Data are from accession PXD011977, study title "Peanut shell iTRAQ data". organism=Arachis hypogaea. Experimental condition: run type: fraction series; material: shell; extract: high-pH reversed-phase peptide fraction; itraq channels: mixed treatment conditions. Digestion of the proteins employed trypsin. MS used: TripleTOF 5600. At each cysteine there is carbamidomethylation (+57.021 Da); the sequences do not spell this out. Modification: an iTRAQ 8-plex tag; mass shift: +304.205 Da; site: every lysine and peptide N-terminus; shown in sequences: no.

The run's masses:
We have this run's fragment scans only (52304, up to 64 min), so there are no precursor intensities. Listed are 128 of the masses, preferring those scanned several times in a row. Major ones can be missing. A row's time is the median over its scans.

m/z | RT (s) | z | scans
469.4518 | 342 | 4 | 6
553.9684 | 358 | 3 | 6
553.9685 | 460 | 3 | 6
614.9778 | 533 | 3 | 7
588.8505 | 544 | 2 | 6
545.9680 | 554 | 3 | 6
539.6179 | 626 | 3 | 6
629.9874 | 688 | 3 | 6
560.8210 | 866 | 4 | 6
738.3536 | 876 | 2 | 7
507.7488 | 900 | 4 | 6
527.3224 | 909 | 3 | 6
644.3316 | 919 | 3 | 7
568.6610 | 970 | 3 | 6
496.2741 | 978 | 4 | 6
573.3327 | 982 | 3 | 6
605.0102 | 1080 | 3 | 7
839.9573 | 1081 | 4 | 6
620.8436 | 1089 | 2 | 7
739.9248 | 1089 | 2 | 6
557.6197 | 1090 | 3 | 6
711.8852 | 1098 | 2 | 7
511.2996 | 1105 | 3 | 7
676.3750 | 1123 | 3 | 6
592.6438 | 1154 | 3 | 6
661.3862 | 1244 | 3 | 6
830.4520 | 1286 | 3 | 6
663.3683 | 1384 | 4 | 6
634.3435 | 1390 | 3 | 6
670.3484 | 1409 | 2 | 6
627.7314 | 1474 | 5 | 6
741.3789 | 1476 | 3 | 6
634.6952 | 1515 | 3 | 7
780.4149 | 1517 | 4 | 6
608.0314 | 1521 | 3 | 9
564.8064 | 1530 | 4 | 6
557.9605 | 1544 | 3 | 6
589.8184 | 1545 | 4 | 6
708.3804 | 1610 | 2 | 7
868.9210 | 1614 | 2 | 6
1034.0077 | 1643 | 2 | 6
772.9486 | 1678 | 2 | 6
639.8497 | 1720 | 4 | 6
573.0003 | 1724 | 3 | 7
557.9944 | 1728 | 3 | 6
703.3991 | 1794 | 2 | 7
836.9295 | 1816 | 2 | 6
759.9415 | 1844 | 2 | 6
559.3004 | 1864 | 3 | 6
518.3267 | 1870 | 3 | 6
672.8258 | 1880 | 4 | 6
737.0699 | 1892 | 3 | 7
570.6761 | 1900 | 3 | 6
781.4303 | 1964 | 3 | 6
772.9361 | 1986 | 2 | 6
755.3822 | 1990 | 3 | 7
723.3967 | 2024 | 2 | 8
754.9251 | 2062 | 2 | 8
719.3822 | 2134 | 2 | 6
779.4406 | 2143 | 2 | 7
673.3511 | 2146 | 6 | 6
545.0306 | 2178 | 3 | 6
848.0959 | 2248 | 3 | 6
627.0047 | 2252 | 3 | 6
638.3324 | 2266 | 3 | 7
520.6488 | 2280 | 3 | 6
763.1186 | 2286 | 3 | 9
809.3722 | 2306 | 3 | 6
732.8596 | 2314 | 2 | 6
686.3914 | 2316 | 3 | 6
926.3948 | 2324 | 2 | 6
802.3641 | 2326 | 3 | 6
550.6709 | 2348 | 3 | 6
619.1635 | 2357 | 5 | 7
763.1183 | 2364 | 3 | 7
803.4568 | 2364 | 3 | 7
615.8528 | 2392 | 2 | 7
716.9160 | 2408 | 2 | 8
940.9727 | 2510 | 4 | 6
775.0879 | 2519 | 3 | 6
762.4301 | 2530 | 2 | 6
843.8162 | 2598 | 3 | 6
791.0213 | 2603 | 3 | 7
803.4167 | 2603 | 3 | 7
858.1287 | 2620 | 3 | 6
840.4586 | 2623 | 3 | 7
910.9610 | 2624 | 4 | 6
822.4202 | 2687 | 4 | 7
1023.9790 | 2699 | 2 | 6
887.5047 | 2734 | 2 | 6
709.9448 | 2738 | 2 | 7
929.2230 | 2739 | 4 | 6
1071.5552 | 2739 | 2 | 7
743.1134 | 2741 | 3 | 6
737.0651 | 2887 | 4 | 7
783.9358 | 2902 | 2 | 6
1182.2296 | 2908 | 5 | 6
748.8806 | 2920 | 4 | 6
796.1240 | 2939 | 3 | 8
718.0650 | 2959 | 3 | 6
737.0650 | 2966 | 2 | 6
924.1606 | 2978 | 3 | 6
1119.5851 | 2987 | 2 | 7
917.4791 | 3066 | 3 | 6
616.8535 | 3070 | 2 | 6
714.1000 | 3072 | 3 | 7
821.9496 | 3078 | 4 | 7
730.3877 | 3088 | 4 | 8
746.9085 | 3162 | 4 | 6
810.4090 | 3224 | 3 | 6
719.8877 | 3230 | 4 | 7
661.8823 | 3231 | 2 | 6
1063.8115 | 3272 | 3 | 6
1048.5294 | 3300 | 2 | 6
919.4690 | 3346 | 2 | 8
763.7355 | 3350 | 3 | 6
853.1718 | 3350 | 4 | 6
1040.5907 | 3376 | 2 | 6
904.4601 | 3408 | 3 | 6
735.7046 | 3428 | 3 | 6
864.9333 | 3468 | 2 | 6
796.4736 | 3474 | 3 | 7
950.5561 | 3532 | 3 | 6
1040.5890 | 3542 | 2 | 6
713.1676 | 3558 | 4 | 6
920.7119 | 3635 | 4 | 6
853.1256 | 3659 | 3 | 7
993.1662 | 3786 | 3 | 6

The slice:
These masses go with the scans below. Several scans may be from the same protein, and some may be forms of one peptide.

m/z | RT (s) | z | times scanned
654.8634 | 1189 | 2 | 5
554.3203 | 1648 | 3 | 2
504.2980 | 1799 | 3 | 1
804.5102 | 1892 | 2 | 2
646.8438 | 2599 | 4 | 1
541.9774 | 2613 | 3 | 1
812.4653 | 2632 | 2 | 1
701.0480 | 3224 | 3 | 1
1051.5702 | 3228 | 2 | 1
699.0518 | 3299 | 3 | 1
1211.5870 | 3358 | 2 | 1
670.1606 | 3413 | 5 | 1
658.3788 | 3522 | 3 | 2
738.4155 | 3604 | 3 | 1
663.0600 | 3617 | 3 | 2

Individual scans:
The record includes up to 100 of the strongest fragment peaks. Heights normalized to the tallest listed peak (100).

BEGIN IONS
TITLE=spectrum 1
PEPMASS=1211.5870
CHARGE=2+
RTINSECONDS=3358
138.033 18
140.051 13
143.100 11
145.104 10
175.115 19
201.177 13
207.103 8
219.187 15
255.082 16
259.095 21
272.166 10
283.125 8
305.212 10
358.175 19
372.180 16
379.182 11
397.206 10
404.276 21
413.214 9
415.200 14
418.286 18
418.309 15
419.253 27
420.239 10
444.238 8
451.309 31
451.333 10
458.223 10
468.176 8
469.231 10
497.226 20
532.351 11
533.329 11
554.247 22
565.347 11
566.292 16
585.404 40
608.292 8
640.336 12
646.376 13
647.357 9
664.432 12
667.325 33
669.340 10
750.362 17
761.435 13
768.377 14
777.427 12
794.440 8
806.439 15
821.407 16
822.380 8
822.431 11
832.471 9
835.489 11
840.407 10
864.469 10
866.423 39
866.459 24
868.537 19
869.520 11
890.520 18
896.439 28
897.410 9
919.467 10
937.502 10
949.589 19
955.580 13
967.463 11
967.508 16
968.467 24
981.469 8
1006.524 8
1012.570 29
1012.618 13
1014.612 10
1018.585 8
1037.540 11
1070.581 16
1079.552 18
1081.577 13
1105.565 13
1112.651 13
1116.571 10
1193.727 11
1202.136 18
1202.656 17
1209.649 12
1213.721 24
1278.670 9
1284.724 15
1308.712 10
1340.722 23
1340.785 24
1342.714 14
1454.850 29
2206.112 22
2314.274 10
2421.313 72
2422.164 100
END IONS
Match: NLNMLQEMYN[Deamidated]NWPFFR - weak
Source protein: a variant or close relative of phosphoenolpyruvate carboxylase (PEPC3, C9W979), if the peptide is right
Fragment ions: 2422.164 (precursor), 866.423 (y(6)), 419.253 (b(1)), 175.115 (y(1)), 890.520 (b(5)), 646.376 (b(3)), 777.427 (b(4)), 532.351 (b(2)), 305.212 (cleaved tag), 1278.670 (b(8)), 1018.585 (b(6)), 981.469 (y(7))

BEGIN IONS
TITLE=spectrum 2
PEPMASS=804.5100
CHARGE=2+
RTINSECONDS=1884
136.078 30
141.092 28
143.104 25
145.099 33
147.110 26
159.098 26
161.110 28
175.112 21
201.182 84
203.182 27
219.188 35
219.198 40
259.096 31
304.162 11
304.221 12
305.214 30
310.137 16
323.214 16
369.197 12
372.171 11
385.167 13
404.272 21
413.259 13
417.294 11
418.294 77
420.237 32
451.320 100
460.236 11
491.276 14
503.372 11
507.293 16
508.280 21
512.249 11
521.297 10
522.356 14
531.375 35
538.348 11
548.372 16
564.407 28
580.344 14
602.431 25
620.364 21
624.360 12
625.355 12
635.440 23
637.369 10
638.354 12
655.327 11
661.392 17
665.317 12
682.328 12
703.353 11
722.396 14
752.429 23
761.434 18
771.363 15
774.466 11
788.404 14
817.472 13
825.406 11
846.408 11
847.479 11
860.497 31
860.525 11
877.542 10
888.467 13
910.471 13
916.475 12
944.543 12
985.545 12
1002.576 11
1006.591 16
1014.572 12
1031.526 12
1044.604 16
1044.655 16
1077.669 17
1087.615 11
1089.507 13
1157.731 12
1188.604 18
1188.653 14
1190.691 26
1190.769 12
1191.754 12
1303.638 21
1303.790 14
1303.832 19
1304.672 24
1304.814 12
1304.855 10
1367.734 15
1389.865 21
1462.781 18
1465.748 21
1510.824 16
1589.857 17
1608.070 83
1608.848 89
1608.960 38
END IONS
Match: LLAEEIAIK - very strong
Source protein: Trehalase (Ahy_A04g017367, A0A445DAU2)
Fragment ions: 451.320 (y(1)), 418.294 (b(1)), 531.375 (b(2)), 860.497 (b(5)), 564.407 (y(2)), 635.440 (y(3)), 1006.591 (y(6)), 1044.604 (b(7)), 1157.731 (b(8)), 860.525 (y(5)-NH3)

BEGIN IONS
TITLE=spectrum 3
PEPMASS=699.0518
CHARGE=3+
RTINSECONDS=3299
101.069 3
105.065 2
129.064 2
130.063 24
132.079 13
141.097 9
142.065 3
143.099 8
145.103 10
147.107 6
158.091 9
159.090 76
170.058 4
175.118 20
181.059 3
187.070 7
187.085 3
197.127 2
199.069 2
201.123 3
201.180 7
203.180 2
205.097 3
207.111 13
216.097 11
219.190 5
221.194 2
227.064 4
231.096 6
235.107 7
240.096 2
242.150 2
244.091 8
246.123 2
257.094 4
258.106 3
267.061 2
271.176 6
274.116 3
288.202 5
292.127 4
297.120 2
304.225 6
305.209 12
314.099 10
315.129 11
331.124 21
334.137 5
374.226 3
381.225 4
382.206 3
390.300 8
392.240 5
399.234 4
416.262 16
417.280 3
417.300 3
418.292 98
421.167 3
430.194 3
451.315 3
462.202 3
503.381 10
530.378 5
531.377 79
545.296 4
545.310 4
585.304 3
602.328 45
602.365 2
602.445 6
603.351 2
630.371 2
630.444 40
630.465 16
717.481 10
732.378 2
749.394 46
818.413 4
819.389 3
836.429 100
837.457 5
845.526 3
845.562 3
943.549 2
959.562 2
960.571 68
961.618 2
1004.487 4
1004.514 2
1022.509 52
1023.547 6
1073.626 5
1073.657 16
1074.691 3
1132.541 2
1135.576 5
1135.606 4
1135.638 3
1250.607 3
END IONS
Match: LLVSQDLWSFGEQLR - very strong
Source protein: a variant or close relative of phosphoenolpyruvate carboxylase (PEPC3, C9W979)
Fragment ions: 836.429 (y(7)), 418.292 (b(1)), 531.377 (b(2)), 159.090 (imm W), 960.571 (b(6)), 1022.509 (y(8)), 749.394 (y(6)), 602.328 (y(5)), 630.444 (b(3)), 331.124 (int(SQD)), 175.118 (y(1)), 1073.657 (b(7)), 416.262 (y(3)), 207.111 (int(SF-CO)), 315.129 (int(GEQ)), 216.097 (int(SQ)), 503.381 (a(2)), 717.481 (b(4)), 158.091 (y(1)-NH3), 390.300 (a(1)), 244.091 (int(QD)), 187.070 (int(GE)), 235.107 (int(SF)), 602.445 (a(3)), 271.176 (y(2)-NH3), 288.202 (y(2)), 1135.576 (y(9)), 292.127 (int(SFG)), 1004.487 (y(8)-H2O), 818.413 (y(7)-H2O), 399.234 (y(3)-NH3), 545.310 (y(4)), 205.097 (int(FG)), 819.389 (y(7)-NH3), 1250.607 (y(10)), 845.526 (b(5)), 585.304 (y(5)-NH3), 101.069 (imm Q), 462.202 (int(FGEQ)), 430.194 (int(VSQD)), 297.120 (int(GEQ-H2O)), 732.378 (y(6)-NH3), 242.150 (int(QL)), 943.549 (b(6)-NH3)

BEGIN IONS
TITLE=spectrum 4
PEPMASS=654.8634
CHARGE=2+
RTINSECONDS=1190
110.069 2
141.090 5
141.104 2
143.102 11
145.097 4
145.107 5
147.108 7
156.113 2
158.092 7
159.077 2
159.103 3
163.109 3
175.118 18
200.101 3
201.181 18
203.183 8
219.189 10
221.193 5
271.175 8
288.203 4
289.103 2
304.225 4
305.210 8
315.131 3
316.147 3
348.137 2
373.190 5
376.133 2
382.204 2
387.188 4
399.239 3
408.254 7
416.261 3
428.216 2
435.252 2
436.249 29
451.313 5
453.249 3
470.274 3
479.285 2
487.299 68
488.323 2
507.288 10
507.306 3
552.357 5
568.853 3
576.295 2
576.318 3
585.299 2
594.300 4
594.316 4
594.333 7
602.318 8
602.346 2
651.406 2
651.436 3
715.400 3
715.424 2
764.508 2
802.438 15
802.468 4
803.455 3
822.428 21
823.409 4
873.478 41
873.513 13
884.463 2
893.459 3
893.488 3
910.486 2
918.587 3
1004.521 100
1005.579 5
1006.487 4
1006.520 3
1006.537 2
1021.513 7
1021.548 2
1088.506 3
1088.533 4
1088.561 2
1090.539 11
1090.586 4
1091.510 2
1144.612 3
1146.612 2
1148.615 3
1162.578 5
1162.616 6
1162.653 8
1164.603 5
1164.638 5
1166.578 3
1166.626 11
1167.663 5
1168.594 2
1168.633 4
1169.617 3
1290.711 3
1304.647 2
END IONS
Match: MASIDAQLR - very strong
Source protein: phosphoenolpyruvate carboxylase (PEPC3, C9W979)
Fragment ions: 1004.521 (b(7)-NH3), 487.299 (y(4)), 873.478 (y(8)), 436.249 (b(1)), 822.428 (b(5)), 175.118 (y(1)), 802.438 (y(7)), 507.288 (b(2)), 602.318 (y(5)), 271.175 (y(2)-NH3), 305.210 (cleaved tag), 408.254 (a(1)), 1021.513 (b(7)), 158.092 (y(1)-NH3), 594.316 (b(3)), 387.188 (int(ASID)), 288.203 (y(2)), 715.400 (y(6)), 893.459 (b(6)), 399.239 (y(3)-NH3), 200.101 (int(AQ)), 470.274 (y(4)-NH3), 416.261 (y(3)), 576.318 (b(3)-H2O), 316.147 (int(SID)), 479.285 (a(2)), 585.299 (y(5)-NH3), 159.077 (int(AS))

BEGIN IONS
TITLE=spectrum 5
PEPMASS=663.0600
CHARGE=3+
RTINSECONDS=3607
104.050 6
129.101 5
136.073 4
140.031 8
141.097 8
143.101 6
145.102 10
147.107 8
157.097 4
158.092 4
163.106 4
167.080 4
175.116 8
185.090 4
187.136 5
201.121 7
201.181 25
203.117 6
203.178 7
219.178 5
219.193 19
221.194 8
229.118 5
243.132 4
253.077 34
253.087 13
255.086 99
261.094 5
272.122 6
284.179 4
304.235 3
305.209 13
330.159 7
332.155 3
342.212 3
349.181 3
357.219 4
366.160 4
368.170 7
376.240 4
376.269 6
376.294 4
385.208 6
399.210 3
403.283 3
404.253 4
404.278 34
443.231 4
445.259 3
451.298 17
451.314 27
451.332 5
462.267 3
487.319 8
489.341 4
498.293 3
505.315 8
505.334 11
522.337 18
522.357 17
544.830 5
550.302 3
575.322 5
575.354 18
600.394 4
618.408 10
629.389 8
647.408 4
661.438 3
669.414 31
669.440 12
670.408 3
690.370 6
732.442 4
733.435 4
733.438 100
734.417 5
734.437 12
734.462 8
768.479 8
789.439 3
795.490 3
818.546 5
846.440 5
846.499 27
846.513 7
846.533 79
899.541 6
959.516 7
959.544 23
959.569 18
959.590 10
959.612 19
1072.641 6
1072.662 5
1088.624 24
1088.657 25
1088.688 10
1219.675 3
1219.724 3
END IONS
Match: VTLDLIEMVFAK - very strong
Source protein: a variant or close relative of phosphoenolpyruvate carboxylase (PEPC3, C9W979)
Fragment ions: 733.438 (b(4)), 846.533 (b(5)), 404.278 (b(1)), 669.414 (y(3)), 451.314 (y(1)), 1088.657 (b(7)), 959.612 (b(6)), 522.357 (y(2)), 734.437 (b(4) iso1), 505.334 (b(2)), 618.408 (b(3)), 768.479 (y(4)), 487.319 (b(2)-H2O), 104.050 (imm M), 899.541 (y(5)), 600.394 (b(3)-H2O), 376.240 (y(4)-NH3++), 1219.675 (b(8))

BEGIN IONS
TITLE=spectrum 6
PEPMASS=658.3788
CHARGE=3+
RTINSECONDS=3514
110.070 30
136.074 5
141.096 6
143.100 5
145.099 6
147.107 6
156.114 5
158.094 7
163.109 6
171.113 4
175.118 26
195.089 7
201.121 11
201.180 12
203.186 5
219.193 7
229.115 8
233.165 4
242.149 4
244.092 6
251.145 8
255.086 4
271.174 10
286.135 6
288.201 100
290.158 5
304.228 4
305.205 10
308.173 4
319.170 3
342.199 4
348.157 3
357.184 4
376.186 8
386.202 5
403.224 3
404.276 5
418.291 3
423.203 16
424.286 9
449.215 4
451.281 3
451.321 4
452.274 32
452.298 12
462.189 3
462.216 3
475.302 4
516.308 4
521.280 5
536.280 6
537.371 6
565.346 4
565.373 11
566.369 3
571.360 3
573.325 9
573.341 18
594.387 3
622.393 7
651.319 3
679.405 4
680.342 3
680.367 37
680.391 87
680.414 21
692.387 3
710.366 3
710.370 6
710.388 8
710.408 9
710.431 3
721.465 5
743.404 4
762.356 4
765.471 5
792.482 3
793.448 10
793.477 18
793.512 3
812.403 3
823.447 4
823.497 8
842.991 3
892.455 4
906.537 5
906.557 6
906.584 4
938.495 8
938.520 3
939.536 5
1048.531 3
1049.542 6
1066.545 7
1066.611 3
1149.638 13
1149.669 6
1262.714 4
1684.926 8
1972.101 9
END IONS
Match: FLDILQDLHGLDIR selected as M+1 - very strong
Source protein: phosphoenolpyruvate carboxylase (PEPC3, C9W979)
Fragment ions: 288.201 (y(2)), 680.391 (b(3)), 452.274 (b(1)), 110.070 (imm H), 175.118 (y(1)), 793.477 (b(4)), 573.341 (y(5)), 1149.638 (b(7)), 565.373 (b(2)), 201.121 (int(LD-CO)), 271.174 (y(2)-NH3), 1972.101 (precursor), 424.286 (a(1)), 1684.926 (b(12)), 229.115 (int(LD)), 710.388 (y(6)), 938.495 (y(8)), 158.094 (y(1)-NH3), 1066.545 (y(9)), 1049.542 (y(9)-NH3), 906.557 (b(5)), 286.135 (int(GLD)), 537.371 (a(2)), 244.092 (int(QD)), 765.471 (a(4)), 386.202 (y(3)-NH3), 342.199 (int(LDI)), 242.149 (int(LQ)), 516.308 (y(4)), 171.113 (int(GL)), 1262.714 (b(8)), 403.224 (y(3)), 1048.531 (y(9)-H2O), 692.387 (y(6)-H2O)

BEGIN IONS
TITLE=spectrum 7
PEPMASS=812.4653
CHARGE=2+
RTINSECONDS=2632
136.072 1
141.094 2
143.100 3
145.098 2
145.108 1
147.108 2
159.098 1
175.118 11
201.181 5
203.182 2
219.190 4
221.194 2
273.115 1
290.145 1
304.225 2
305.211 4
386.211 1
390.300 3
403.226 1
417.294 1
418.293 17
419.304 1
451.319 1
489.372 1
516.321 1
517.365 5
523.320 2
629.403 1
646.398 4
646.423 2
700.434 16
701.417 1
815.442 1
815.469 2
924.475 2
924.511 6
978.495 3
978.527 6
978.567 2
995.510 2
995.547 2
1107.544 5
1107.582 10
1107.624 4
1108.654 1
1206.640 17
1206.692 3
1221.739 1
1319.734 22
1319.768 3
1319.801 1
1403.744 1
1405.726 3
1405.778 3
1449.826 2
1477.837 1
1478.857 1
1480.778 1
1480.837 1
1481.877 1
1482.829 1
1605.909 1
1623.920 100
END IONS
Match: LVEYDALLLDR - very strong
Source protein: phosphoenolpyruvate carboxylase (PEPC3, C9W979)
Fragment ions: 1623.920 (precursor), 1206.640 (y(10)), 418.293 (b(1)), 700.434 (y(6)), 175.118 (y(1)), 1107.582 (y(9)), 978.527 (y(8)), 924.511 (b(5)), 517.365 (b(2)), 305.211 (cleaved tag), 646.398 (b(3)), 390.300 (a(1)), 995.547 (b(6)), 1449.826 (b(10)), 815.469 (y(7)), 290.145 (y(2)), 489.372 (a(2)), 516.321 (y(4)), 386.211 (y(3)-NH3), 273.115 (y(2)-NH3), 629.403 (y(5)), 403.226 (y(3))

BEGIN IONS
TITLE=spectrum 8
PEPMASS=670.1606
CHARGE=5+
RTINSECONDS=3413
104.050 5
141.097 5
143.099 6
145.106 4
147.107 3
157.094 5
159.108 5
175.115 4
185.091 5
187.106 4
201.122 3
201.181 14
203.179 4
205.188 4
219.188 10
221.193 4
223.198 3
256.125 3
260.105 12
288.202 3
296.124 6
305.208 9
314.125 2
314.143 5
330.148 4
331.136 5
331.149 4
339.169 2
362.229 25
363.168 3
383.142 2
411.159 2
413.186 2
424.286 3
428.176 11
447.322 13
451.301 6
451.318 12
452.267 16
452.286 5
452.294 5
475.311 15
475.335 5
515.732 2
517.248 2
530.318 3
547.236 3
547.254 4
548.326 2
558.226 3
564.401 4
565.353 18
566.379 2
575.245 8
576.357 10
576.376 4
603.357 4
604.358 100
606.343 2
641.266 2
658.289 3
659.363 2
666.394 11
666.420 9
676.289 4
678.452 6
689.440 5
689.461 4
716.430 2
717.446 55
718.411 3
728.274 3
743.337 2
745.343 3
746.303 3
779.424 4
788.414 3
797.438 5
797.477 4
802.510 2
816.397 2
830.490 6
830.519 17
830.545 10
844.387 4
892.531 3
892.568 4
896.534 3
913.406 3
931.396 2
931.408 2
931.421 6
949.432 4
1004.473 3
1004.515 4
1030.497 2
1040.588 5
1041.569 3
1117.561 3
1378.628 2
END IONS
Match: GLELIPSENFTSVSVMQAVGSVMTNK - strong
Source protein: Serine hydroxymethyltransferase (Ahy_A03g011220, A0A445DQ57)
Fragment ions: 604.358 (b(3)), 717.446 (b(4)), 362.229 (b(1)), 565.353 (y(2)), 830.519 (b(5)), 475.311 (b(2)), 447.322 (a(2)), 260.105 (int(MQ)), 451.318 (y(1)), 428.176 (int(PSEN)), 576.357 (a(3)), 666.420 (y(3)), 575.245 (int(PSENF)), 797.438 (y(4)), 1040.588 (y(7)), 185.091 (int(PS)), 104.050 (imm M), 187.106 (int(SV)), 779.424 (y(4)-H2O), 676.289 (int(PSENFT)), 896.534 (y(5)), 548.326 (y(2)-NH3)

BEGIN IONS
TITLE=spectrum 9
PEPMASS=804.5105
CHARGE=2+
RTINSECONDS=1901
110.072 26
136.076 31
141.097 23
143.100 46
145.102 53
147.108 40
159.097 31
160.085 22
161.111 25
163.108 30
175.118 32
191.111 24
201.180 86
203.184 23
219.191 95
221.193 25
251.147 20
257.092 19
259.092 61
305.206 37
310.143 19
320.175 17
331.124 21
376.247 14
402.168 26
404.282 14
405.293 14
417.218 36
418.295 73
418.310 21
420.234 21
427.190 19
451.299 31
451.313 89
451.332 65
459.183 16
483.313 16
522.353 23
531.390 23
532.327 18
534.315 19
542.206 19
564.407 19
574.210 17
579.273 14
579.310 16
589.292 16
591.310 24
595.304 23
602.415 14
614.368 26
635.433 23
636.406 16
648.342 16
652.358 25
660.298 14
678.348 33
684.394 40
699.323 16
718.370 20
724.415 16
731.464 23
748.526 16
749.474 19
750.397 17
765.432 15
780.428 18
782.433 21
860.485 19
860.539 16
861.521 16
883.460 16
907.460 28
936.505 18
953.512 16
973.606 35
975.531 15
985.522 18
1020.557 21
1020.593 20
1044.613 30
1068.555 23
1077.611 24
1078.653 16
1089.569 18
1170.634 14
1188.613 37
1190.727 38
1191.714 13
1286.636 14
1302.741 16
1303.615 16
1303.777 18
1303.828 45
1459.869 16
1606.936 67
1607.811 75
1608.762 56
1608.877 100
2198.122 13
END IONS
Same precursor as scan 2 and at about the same time. Shared peaks include that scan's b(1), b(7), y(1), y(2) and y(3).
Match: LLAEEIAIK - strong
Source protein: Trehalase (Ahy_A04g017367, A0A445DAU2)
Fragment ions: 451.313 (y(1)), 418.295 (b(1)), 1190.727 (y(8)), 973.606 (b(6)), 1044.613 (b(7)), 635.433 (y(3)), 531.390 (b(2)), 731.464 (b(4)), 564.407 (y(2)), 860.539 (y(5)-NH3), 748.526 (y(4)), 602.415 (b(3))

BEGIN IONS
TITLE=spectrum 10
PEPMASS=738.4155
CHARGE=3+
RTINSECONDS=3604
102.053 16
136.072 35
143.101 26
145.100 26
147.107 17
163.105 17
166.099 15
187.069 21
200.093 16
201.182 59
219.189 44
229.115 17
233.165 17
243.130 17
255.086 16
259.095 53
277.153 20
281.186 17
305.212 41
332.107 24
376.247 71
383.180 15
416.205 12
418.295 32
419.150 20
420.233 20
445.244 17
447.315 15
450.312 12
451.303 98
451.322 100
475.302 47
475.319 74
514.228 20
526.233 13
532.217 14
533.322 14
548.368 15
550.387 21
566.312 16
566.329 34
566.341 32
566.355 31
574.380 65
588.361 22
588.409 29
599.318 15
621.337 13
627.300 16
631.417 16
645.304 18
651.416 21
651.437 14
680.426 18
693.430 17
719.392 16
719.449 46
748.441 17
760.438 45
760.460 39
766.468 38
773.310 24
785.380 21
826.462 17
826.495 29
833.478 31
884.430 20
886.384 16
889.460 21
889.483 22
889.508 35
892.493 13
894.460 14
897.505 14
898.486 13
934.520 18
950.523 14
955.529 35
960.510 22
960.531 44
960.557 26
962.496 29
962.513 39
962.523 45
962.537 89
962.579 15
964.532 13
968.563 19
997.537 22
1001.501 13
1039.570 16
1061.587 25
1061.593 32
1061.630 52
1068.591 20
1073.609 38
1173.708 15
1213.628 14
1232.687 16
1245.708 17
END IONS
Match: IGLMNEVLAAMDTVK - very strong
Source protein: ABC-type xenobiotic transporter (Ahy_A10g051313, A0A445BCC1)
Fragment ions: 451.322 (y(1)), 475.319 (b(2)), 719.449 (b(4)), 962.523 (b(6)), 305.212 (cleaved tag), 766.468 (y(4)), 418.295 (b(1)), 1061.593 (b(7)), 833.478 (b(5)), 588.409 (b(3)), 889.483 (y(14)-H2O++), 550.387 (y(2)), 1245.708 (b(9)), 748.441 (y(4)-H2O), 1039.570 (y(7)), 447.315 (a(2)), 950.523 (y(6)-H2O), 897.505 (y(5)), 651.437 (y(3)), 898.486 (y(14)++)

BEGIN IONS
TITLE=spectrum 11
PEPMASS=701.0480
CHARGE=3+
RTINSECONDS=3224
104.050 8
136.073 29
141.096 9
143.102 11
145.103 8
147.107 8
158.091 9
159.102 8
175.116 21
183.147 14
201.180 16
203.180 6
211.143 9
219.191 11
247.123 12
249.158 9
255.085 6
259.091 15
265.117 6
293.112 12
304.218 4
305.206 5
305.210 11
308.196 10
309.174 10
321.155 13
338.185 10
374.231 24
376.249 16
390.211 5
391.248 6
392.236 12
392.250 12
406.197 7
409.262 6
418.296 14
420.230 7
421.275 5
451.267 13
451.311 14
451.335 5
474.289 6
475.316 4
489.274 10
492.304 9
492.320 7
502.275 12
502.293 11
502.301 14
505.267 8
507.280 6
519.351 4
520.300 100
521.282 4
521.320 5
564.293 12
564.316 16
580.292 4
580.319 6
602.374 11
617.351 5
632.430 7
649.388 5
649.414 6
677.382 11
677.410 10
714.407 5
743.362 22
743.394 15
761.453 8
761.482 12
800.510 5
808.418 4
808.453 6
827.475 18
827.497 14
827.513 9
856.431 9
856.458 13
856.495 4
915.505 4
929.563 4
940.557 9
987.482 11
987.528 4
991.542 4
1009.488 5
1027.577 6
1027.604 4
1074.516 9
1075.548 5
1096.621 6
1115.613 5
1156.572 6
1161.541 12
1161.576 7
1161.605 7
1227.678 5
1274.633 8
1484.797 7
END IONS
Match: SQPPLLSSMIYEIYR - very strong
Source protein: Trehalase (Ahy_A04g017367, A0A445DAU2)
Fragment ions: 520.300 (b(2)), 136.073 (imm Y), 743.362 (y(5)), 175.116 (y(1)), 827.497 (b(5)), 321.155 (y(2)-NH3), 451.267 (y(3)), 856.458 (y(6)), 392.250 (b(1)), 987.482 (y(7)), 305.210 (cleaved tag), 502.293 (b(2)-H2O), 308.196 (int(PPL)), 338.185 (y(2)), 1074.516 (y(8)), 158.091 (y(1)-NH3), 492.304 (a(2)), 1274.633 (y(10)), 104.050 (imm M), 1161.576 (y(9)), 1484.797 (y(12)), 406.197 (int(IYE)), 580.319 (y(4)), 1096.621 (b(8)-H2O), 617.351 (b(3)), 714.407 (b(4)), 1227.678 (b(9)-H2O), 1027.604 (b(7))
Another precursor seems to contribute: LTLEPAAGGEQTTLEADVVLVSAGR [z=4] - 390.211 (y(4)), 489.274 (y(5)), 632.430 (b(3)), 929.563 (b(6))

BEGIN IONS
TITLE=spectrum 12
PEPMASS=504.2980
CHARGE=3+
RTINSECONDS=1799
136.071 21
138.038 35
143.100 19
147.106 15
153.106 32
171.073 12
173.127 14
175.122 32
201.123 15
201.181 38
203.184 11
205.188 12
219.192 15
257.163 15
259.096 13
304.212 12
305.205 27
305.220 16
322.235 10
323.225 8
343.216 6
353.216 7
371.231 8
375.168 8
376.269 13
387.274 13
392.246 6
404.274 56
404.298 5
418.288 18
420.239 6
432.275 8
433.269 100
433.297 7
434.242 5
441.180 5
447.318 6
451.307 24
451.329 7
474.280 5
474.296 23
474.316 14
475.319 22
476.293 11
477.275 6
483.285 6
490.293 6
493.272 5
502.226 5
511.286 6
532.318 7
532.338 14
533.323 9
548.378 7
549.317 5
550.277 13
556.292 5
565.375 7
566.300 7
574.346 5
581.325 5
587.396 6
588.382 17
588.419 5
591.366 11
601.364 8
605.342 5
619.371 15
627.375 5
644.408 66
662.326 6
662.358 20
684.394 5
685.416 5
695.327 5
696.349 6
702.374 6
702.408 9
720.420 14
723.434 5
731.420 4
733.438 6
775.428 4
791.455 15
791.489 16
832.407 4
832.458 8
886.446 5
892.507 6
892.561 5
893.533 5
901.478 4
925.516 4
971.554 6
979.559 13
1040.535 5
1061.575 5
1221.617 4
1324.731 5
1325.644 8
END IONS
Match: QVSTFGLSLVR - very strong
Source protein: phosphoenolpyruvate carboxylase (PEPC3, C9W979)
Fragment ions: 433.269 (b(1)), 644.408 (y(6)), 175.122 (y(1)), 474.296 (y(4)), 791.489 (y(7)), 257.163 (y(2)-NH3), 619.371 (b(3)), 532.338 (b(2)), 720.420 (b(4)), 979.559 (y(9)), 387.274 (y(3)), 591.366 (a(3)), 702.408 (b(4)-H2O), 371.231 (int(GLSL)), 601.364 (b(3)-H2O), 587.396 (y(5)), 892.507 (y(8)), 627.375 (y(6)-NH3)

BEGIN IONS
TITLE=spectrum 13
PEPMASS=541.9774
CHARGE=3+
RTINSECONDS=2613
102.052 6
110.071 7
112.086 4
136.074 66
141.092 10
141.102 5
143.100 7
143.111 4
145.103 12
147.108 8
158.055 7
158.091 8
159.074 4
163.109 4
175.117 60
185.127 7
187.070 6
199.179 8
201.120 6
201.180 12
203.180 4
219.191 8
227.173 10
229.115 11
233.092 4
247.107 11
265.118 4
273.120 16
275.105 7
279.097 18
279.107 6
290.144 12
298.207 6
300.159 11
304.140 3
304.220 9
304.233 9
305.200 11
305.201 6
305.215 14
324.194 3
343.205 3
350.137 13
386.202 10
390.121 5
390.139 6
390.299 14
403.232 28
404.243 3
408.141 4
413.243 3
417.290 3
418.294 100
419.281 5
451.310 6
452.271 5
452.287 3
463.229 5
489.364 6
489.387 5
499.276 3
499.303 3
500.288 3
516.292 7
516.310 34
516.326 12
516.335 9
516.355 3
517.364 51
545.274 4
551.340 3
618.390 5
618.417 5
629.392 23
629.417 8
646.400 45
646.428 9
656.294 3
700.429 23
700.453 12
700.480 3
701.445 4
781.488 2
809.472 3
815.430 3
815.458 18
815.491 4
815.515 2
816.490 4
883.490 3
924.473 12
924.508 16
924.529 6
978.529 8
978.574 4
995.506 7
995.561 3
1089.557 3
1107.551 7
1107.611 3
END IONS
The same neutral mass as scan 7, in a different charge state and at about the same time. Recurring here: that scan's y(1), y(2), y(3), y(4), y(5), y(6), y(7) and y(8).
Match: LVEYDALLLDR - very strong
Source protein: phosphoenolpyruvate carboxylase (PEPC3, C9W979)
Fragment ions: 418.294 (b(1)), 136.074 (imm Y), 175.117 (y(1)), 517.364 (b(2)), 646.400 (b(3)), 516.310 (y(4)), 403.232 (y(3)), 629.392 (y(5)), 700.429 (y(6)), 279.097 (int(YD)), 815.458 (y(7)), 273.120 (y(2)-NH3), 924.508 (b(5)), 390.299 (a(1)), 290.144 (y(2)), 229.115 (int(VE)), 227.173 (int(LL)), 386.202 (y(3)-NH3), 158.091 (y(1)-NH3), 199.179 (int(LL-CO)), 978.529 (y(8)), 185.127 (int(AL)), 1107.551 (y(9)), 489.364 (a(2)), 187.070 (int(DA)), 201.120 (int(VE-CO)), 618.417 (a(3)), 545.274 (y(9)-H2O++), 159.074 (int(DA-CO)), 112.086 (imm R-NH3), 408.141 (int(EYD)), 809.472 (b(4)), 499.276 (y(4)-NH3), 1089.557 (y(9)-H2O)

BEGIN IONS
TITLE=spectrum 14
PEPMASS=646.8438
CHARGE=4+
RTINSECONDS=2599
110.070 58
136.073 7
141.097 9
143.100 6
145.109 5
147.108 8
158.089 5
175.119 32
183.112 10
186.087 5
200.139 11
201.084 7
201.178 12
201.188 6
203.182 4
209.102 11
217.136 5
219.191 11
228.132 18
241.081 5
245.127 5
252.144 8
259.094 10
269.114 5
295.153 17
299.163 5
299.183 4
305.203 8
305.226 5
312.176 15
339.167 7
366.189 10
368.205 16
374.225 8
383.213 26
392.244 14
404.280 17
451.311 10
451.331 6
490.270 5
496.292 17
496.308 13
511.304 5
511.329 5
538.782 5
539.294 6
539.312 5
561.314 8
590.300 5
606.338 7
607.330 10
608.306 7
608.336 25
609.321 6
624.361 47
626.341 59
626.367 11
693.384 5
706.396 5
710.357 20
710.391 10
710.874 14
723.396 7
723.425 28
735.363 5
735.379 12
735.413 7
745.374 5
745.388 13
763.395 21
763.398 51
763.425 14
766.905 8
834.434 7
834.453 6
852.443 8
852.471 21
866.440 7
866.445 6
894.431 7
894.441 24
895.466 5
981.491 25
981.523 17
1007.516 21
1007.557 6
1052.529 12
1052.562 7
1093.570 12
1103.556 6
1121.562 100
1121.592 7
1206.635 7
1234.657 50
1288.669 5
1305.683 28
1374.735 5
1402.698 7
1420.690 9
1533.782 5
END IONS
Match: SFSHMLNLANLAEEVQIAHR - very strong
Source protein: a variant or close relative of phosphoenolpyruvate carboxylase (PEPC3, C9W979)
Fragment ions: 1121.562 (b(7)), 626.341 (b(3)), 110.070 (imm H), 763.398 (b(4)), 1234.657 (b(8)), 624.361 (y(5)), 175.119 (y(1)), 1305.683 (b(9)), 723.425 (y(6)), 383.213 (y(3)), 608.336 (b(3)-H2O), 894.441 (b(5)), 852.471 (y(7)), 1007.516 (b(6)), 228.132 (int(LN)), 981.523 (y(8)), 295.153 (y(2)-NH3), 496.292 (y(4)), 312.176 (y(2)), 392.244 (b(1)), 745.388 (b(4)-H2O), 1093.570 (a(7)), 200.139 (int(LN-CO)), 209.102 (int(AH)), 607.330 (y(5)-NH3), 366.189 (y(3)-NH3), 766.905 (b(11)++), 723.396 (y(13)-H2O++), 1052.562 (y(9)), 1402.698 (b(10)-NH3), 609.321 (b(8)-NH3++), 834.453 (y(7)-H2O), 1103.556 (b(7)-H2O), 866.445 (a(5)), 158.089 (y(1)-NH3), 186.087 (int(AN)), 706.396 (y(6)-NH3), 539.312 (b(2)), 1288.669 (b(9)-NH3)

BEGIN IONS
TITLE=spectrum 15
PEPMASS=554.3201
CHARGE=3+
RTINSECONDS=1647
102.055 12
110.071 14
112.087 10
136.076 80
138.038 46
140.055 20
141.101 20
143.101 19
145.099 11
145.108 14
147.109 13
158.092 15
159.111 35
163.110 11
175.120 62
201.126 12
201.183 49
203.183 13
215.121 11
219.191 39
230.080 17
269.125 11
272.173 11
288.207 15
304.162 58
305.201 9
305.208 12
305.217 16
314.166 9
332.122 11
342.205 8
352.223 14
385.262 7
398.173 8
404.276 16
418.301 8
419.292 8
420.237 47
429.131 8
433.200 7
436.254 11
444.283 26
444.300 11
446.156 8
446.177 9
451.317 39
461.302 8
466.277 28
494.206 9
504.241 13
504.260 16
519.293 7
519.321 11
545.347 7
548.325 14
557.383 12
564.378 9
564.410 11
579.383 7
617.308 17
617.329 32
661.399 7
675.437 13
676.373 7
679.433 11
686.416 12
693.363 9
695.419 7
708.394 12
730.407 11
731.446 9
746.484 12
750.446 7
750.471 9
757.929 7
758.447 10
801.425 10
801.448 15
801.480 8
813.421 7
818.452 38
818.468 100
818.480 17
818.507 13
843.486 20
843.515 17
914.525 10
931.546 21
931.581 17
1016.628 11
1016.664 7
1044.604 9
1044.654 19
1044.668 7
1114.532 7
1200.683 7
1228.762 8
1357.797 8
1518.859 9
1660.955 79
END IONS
Match: RLEDLLLAEER - very strong
Source protein: ABC-type xenobiotic transporter (Ahy_A10g051313, A0A445BCC1)
Fragment ions: 818.468 (b(4)), 1660.955 (precursor), 175.120 (y(1)), 304.162 (y(2)), 617.329 (y(5)), 466.277 (b(5)++), 931.546 (b(5)), 843.486 (y(7)), 1044.654 (b(6)), 158.092 (y(1)-NH3), 801.448 (b(4)-NH3), 548.325 (precursor-H2O+++), 352.223 (b(3)++), 504.241 (y(4)), 675.437 (a(3)), 102.055 (imm E), 686.416 (b(3)-NH3), 730.407 (y(6)), 914.525 (b(5)-NH3), 112.087 (imm R-NH3), 1357.797 (b(9)), 1228.762 (b(8)), 433.200 (y(3))

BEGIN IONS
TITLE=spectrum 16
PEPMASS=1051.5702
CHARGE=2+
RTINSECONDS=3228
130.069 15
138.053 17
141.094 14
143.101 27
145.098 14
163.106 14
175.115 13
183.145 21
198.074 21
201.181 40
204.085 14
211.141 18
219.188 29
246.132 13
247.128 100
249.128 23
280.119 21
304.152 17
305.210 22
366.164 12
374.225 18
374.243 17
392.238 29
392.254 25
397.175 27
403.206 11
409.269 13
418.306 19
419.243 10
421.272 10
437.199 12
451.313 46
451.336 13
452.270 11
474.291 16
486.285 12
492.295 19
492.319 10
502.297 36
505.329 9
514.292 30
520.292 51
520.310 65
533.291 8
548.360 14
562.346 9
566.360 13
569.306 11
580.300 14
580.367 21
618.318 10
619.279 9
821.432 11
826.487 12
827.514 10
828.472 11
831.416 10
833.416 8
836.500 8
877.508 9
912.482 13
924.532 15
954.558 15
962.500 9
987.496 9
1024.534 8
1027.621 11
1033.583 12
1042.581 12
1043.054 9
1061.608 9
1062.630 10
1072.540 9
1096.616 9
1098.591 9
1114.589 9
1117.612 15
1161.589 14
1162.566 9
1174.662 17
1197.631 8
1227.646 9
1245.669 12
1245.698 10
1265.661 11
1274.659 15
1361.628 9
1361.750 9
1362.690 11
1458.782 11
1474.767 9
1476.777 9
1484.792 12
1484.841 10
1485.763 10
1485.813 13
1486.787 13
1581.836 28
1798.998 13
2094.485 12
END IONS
Match: SQPPLLSSMIYEIYR selected as M+1 - strong
Source protein: Trehalase (Ahy_A04g017367, A0A445DAU2)
Fragment ions: 520.310 (b(2)), 502.297 (b(2)-H2O), 392.238 (b(1)), 1581.836 (y(13)), 305.210 (cleaved tag), 1274.659 (y(10)), 580.300 (y(4)), 1245.669 (b(9)), 1484.792 (y(12)), 1027.621 (b(7)), 987.496 (y(7)), 1096.616 (b(8)-H2O)

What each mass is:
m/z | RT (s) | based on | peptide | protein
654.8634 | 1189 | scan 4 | MASIDAQLR | PEPC3
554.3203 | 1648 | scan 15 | RLEDLLLAEER | ABC-type xenobiotic transporter (A0A445BCC1)
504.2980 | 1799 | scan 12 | QVSTFGLSLVR | PEPC3
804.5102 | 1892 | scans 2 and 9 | LLAEEIAIK | Trehalase (A0A445DAU2)
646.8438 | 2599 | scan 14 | SFSHMLNLANLAEEVQIAHR | a variant or close relative of PEPC3
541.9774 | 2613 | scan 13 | LVEYDALLLDR | PEPC3
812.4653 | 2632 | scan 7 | LVEYDALLLDR | PEPC3
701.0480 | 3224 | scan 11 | SQPPLLSSMIYEIYR | Trehalase (A0A445DAU2)
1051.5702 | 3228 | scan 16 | SQPPLLSSMIYEIYR selected as M+1 | Trehalase (A0A445DAU2)
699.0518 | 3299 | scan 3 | LLVSQDLWSFGEQLR | a variant or close relative of PEPC3
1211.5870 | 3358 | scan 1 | NLNMLQEMYN[Deamidated]NWPFFR (uncertain) | a variant or close relative of PEPC3, if the peptide is right
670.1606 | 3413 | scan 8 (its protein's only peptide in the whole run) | GLELIPSENFTSVSVMQAVGSVMTNK | Serine hydroxymethyltransferase (A0A445DQ57) (rests on one peptide)
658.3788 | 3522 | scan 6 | FLDILQDLHGLDIR selected as M+1 | PEPC3
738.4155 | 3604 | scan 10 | IGLMNEVLAAMDTVK | ABC-type xenobiotic transporter (A0A445BCC1)
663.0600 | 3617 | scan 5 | VTLDLIEMVFAK | a variant or close relative of PEPC3

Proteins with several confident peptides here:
- Scans 2, 9, 11 and 16: 2 peptides of Trehalase (Ahy_A04g017367, A0A445DAU2). These scans cover residues 238-252 and 516-524 of its 587 residues.
- Scans 3, 4, 5, 6, 7, 12, 13 and 14: 7 peptides of phosphoenolpyruvate carboxylase (PEPC3, C9W979) or of its close relatives. Scan 1 may belong here too.
- Scans 10 and 15: 2 peptides of ABC-type xenobiotic transporter (Ahy_A10g051313, A0A445BCC1). These scans cover residues 485-499 and 596-606 of its 1624 residues.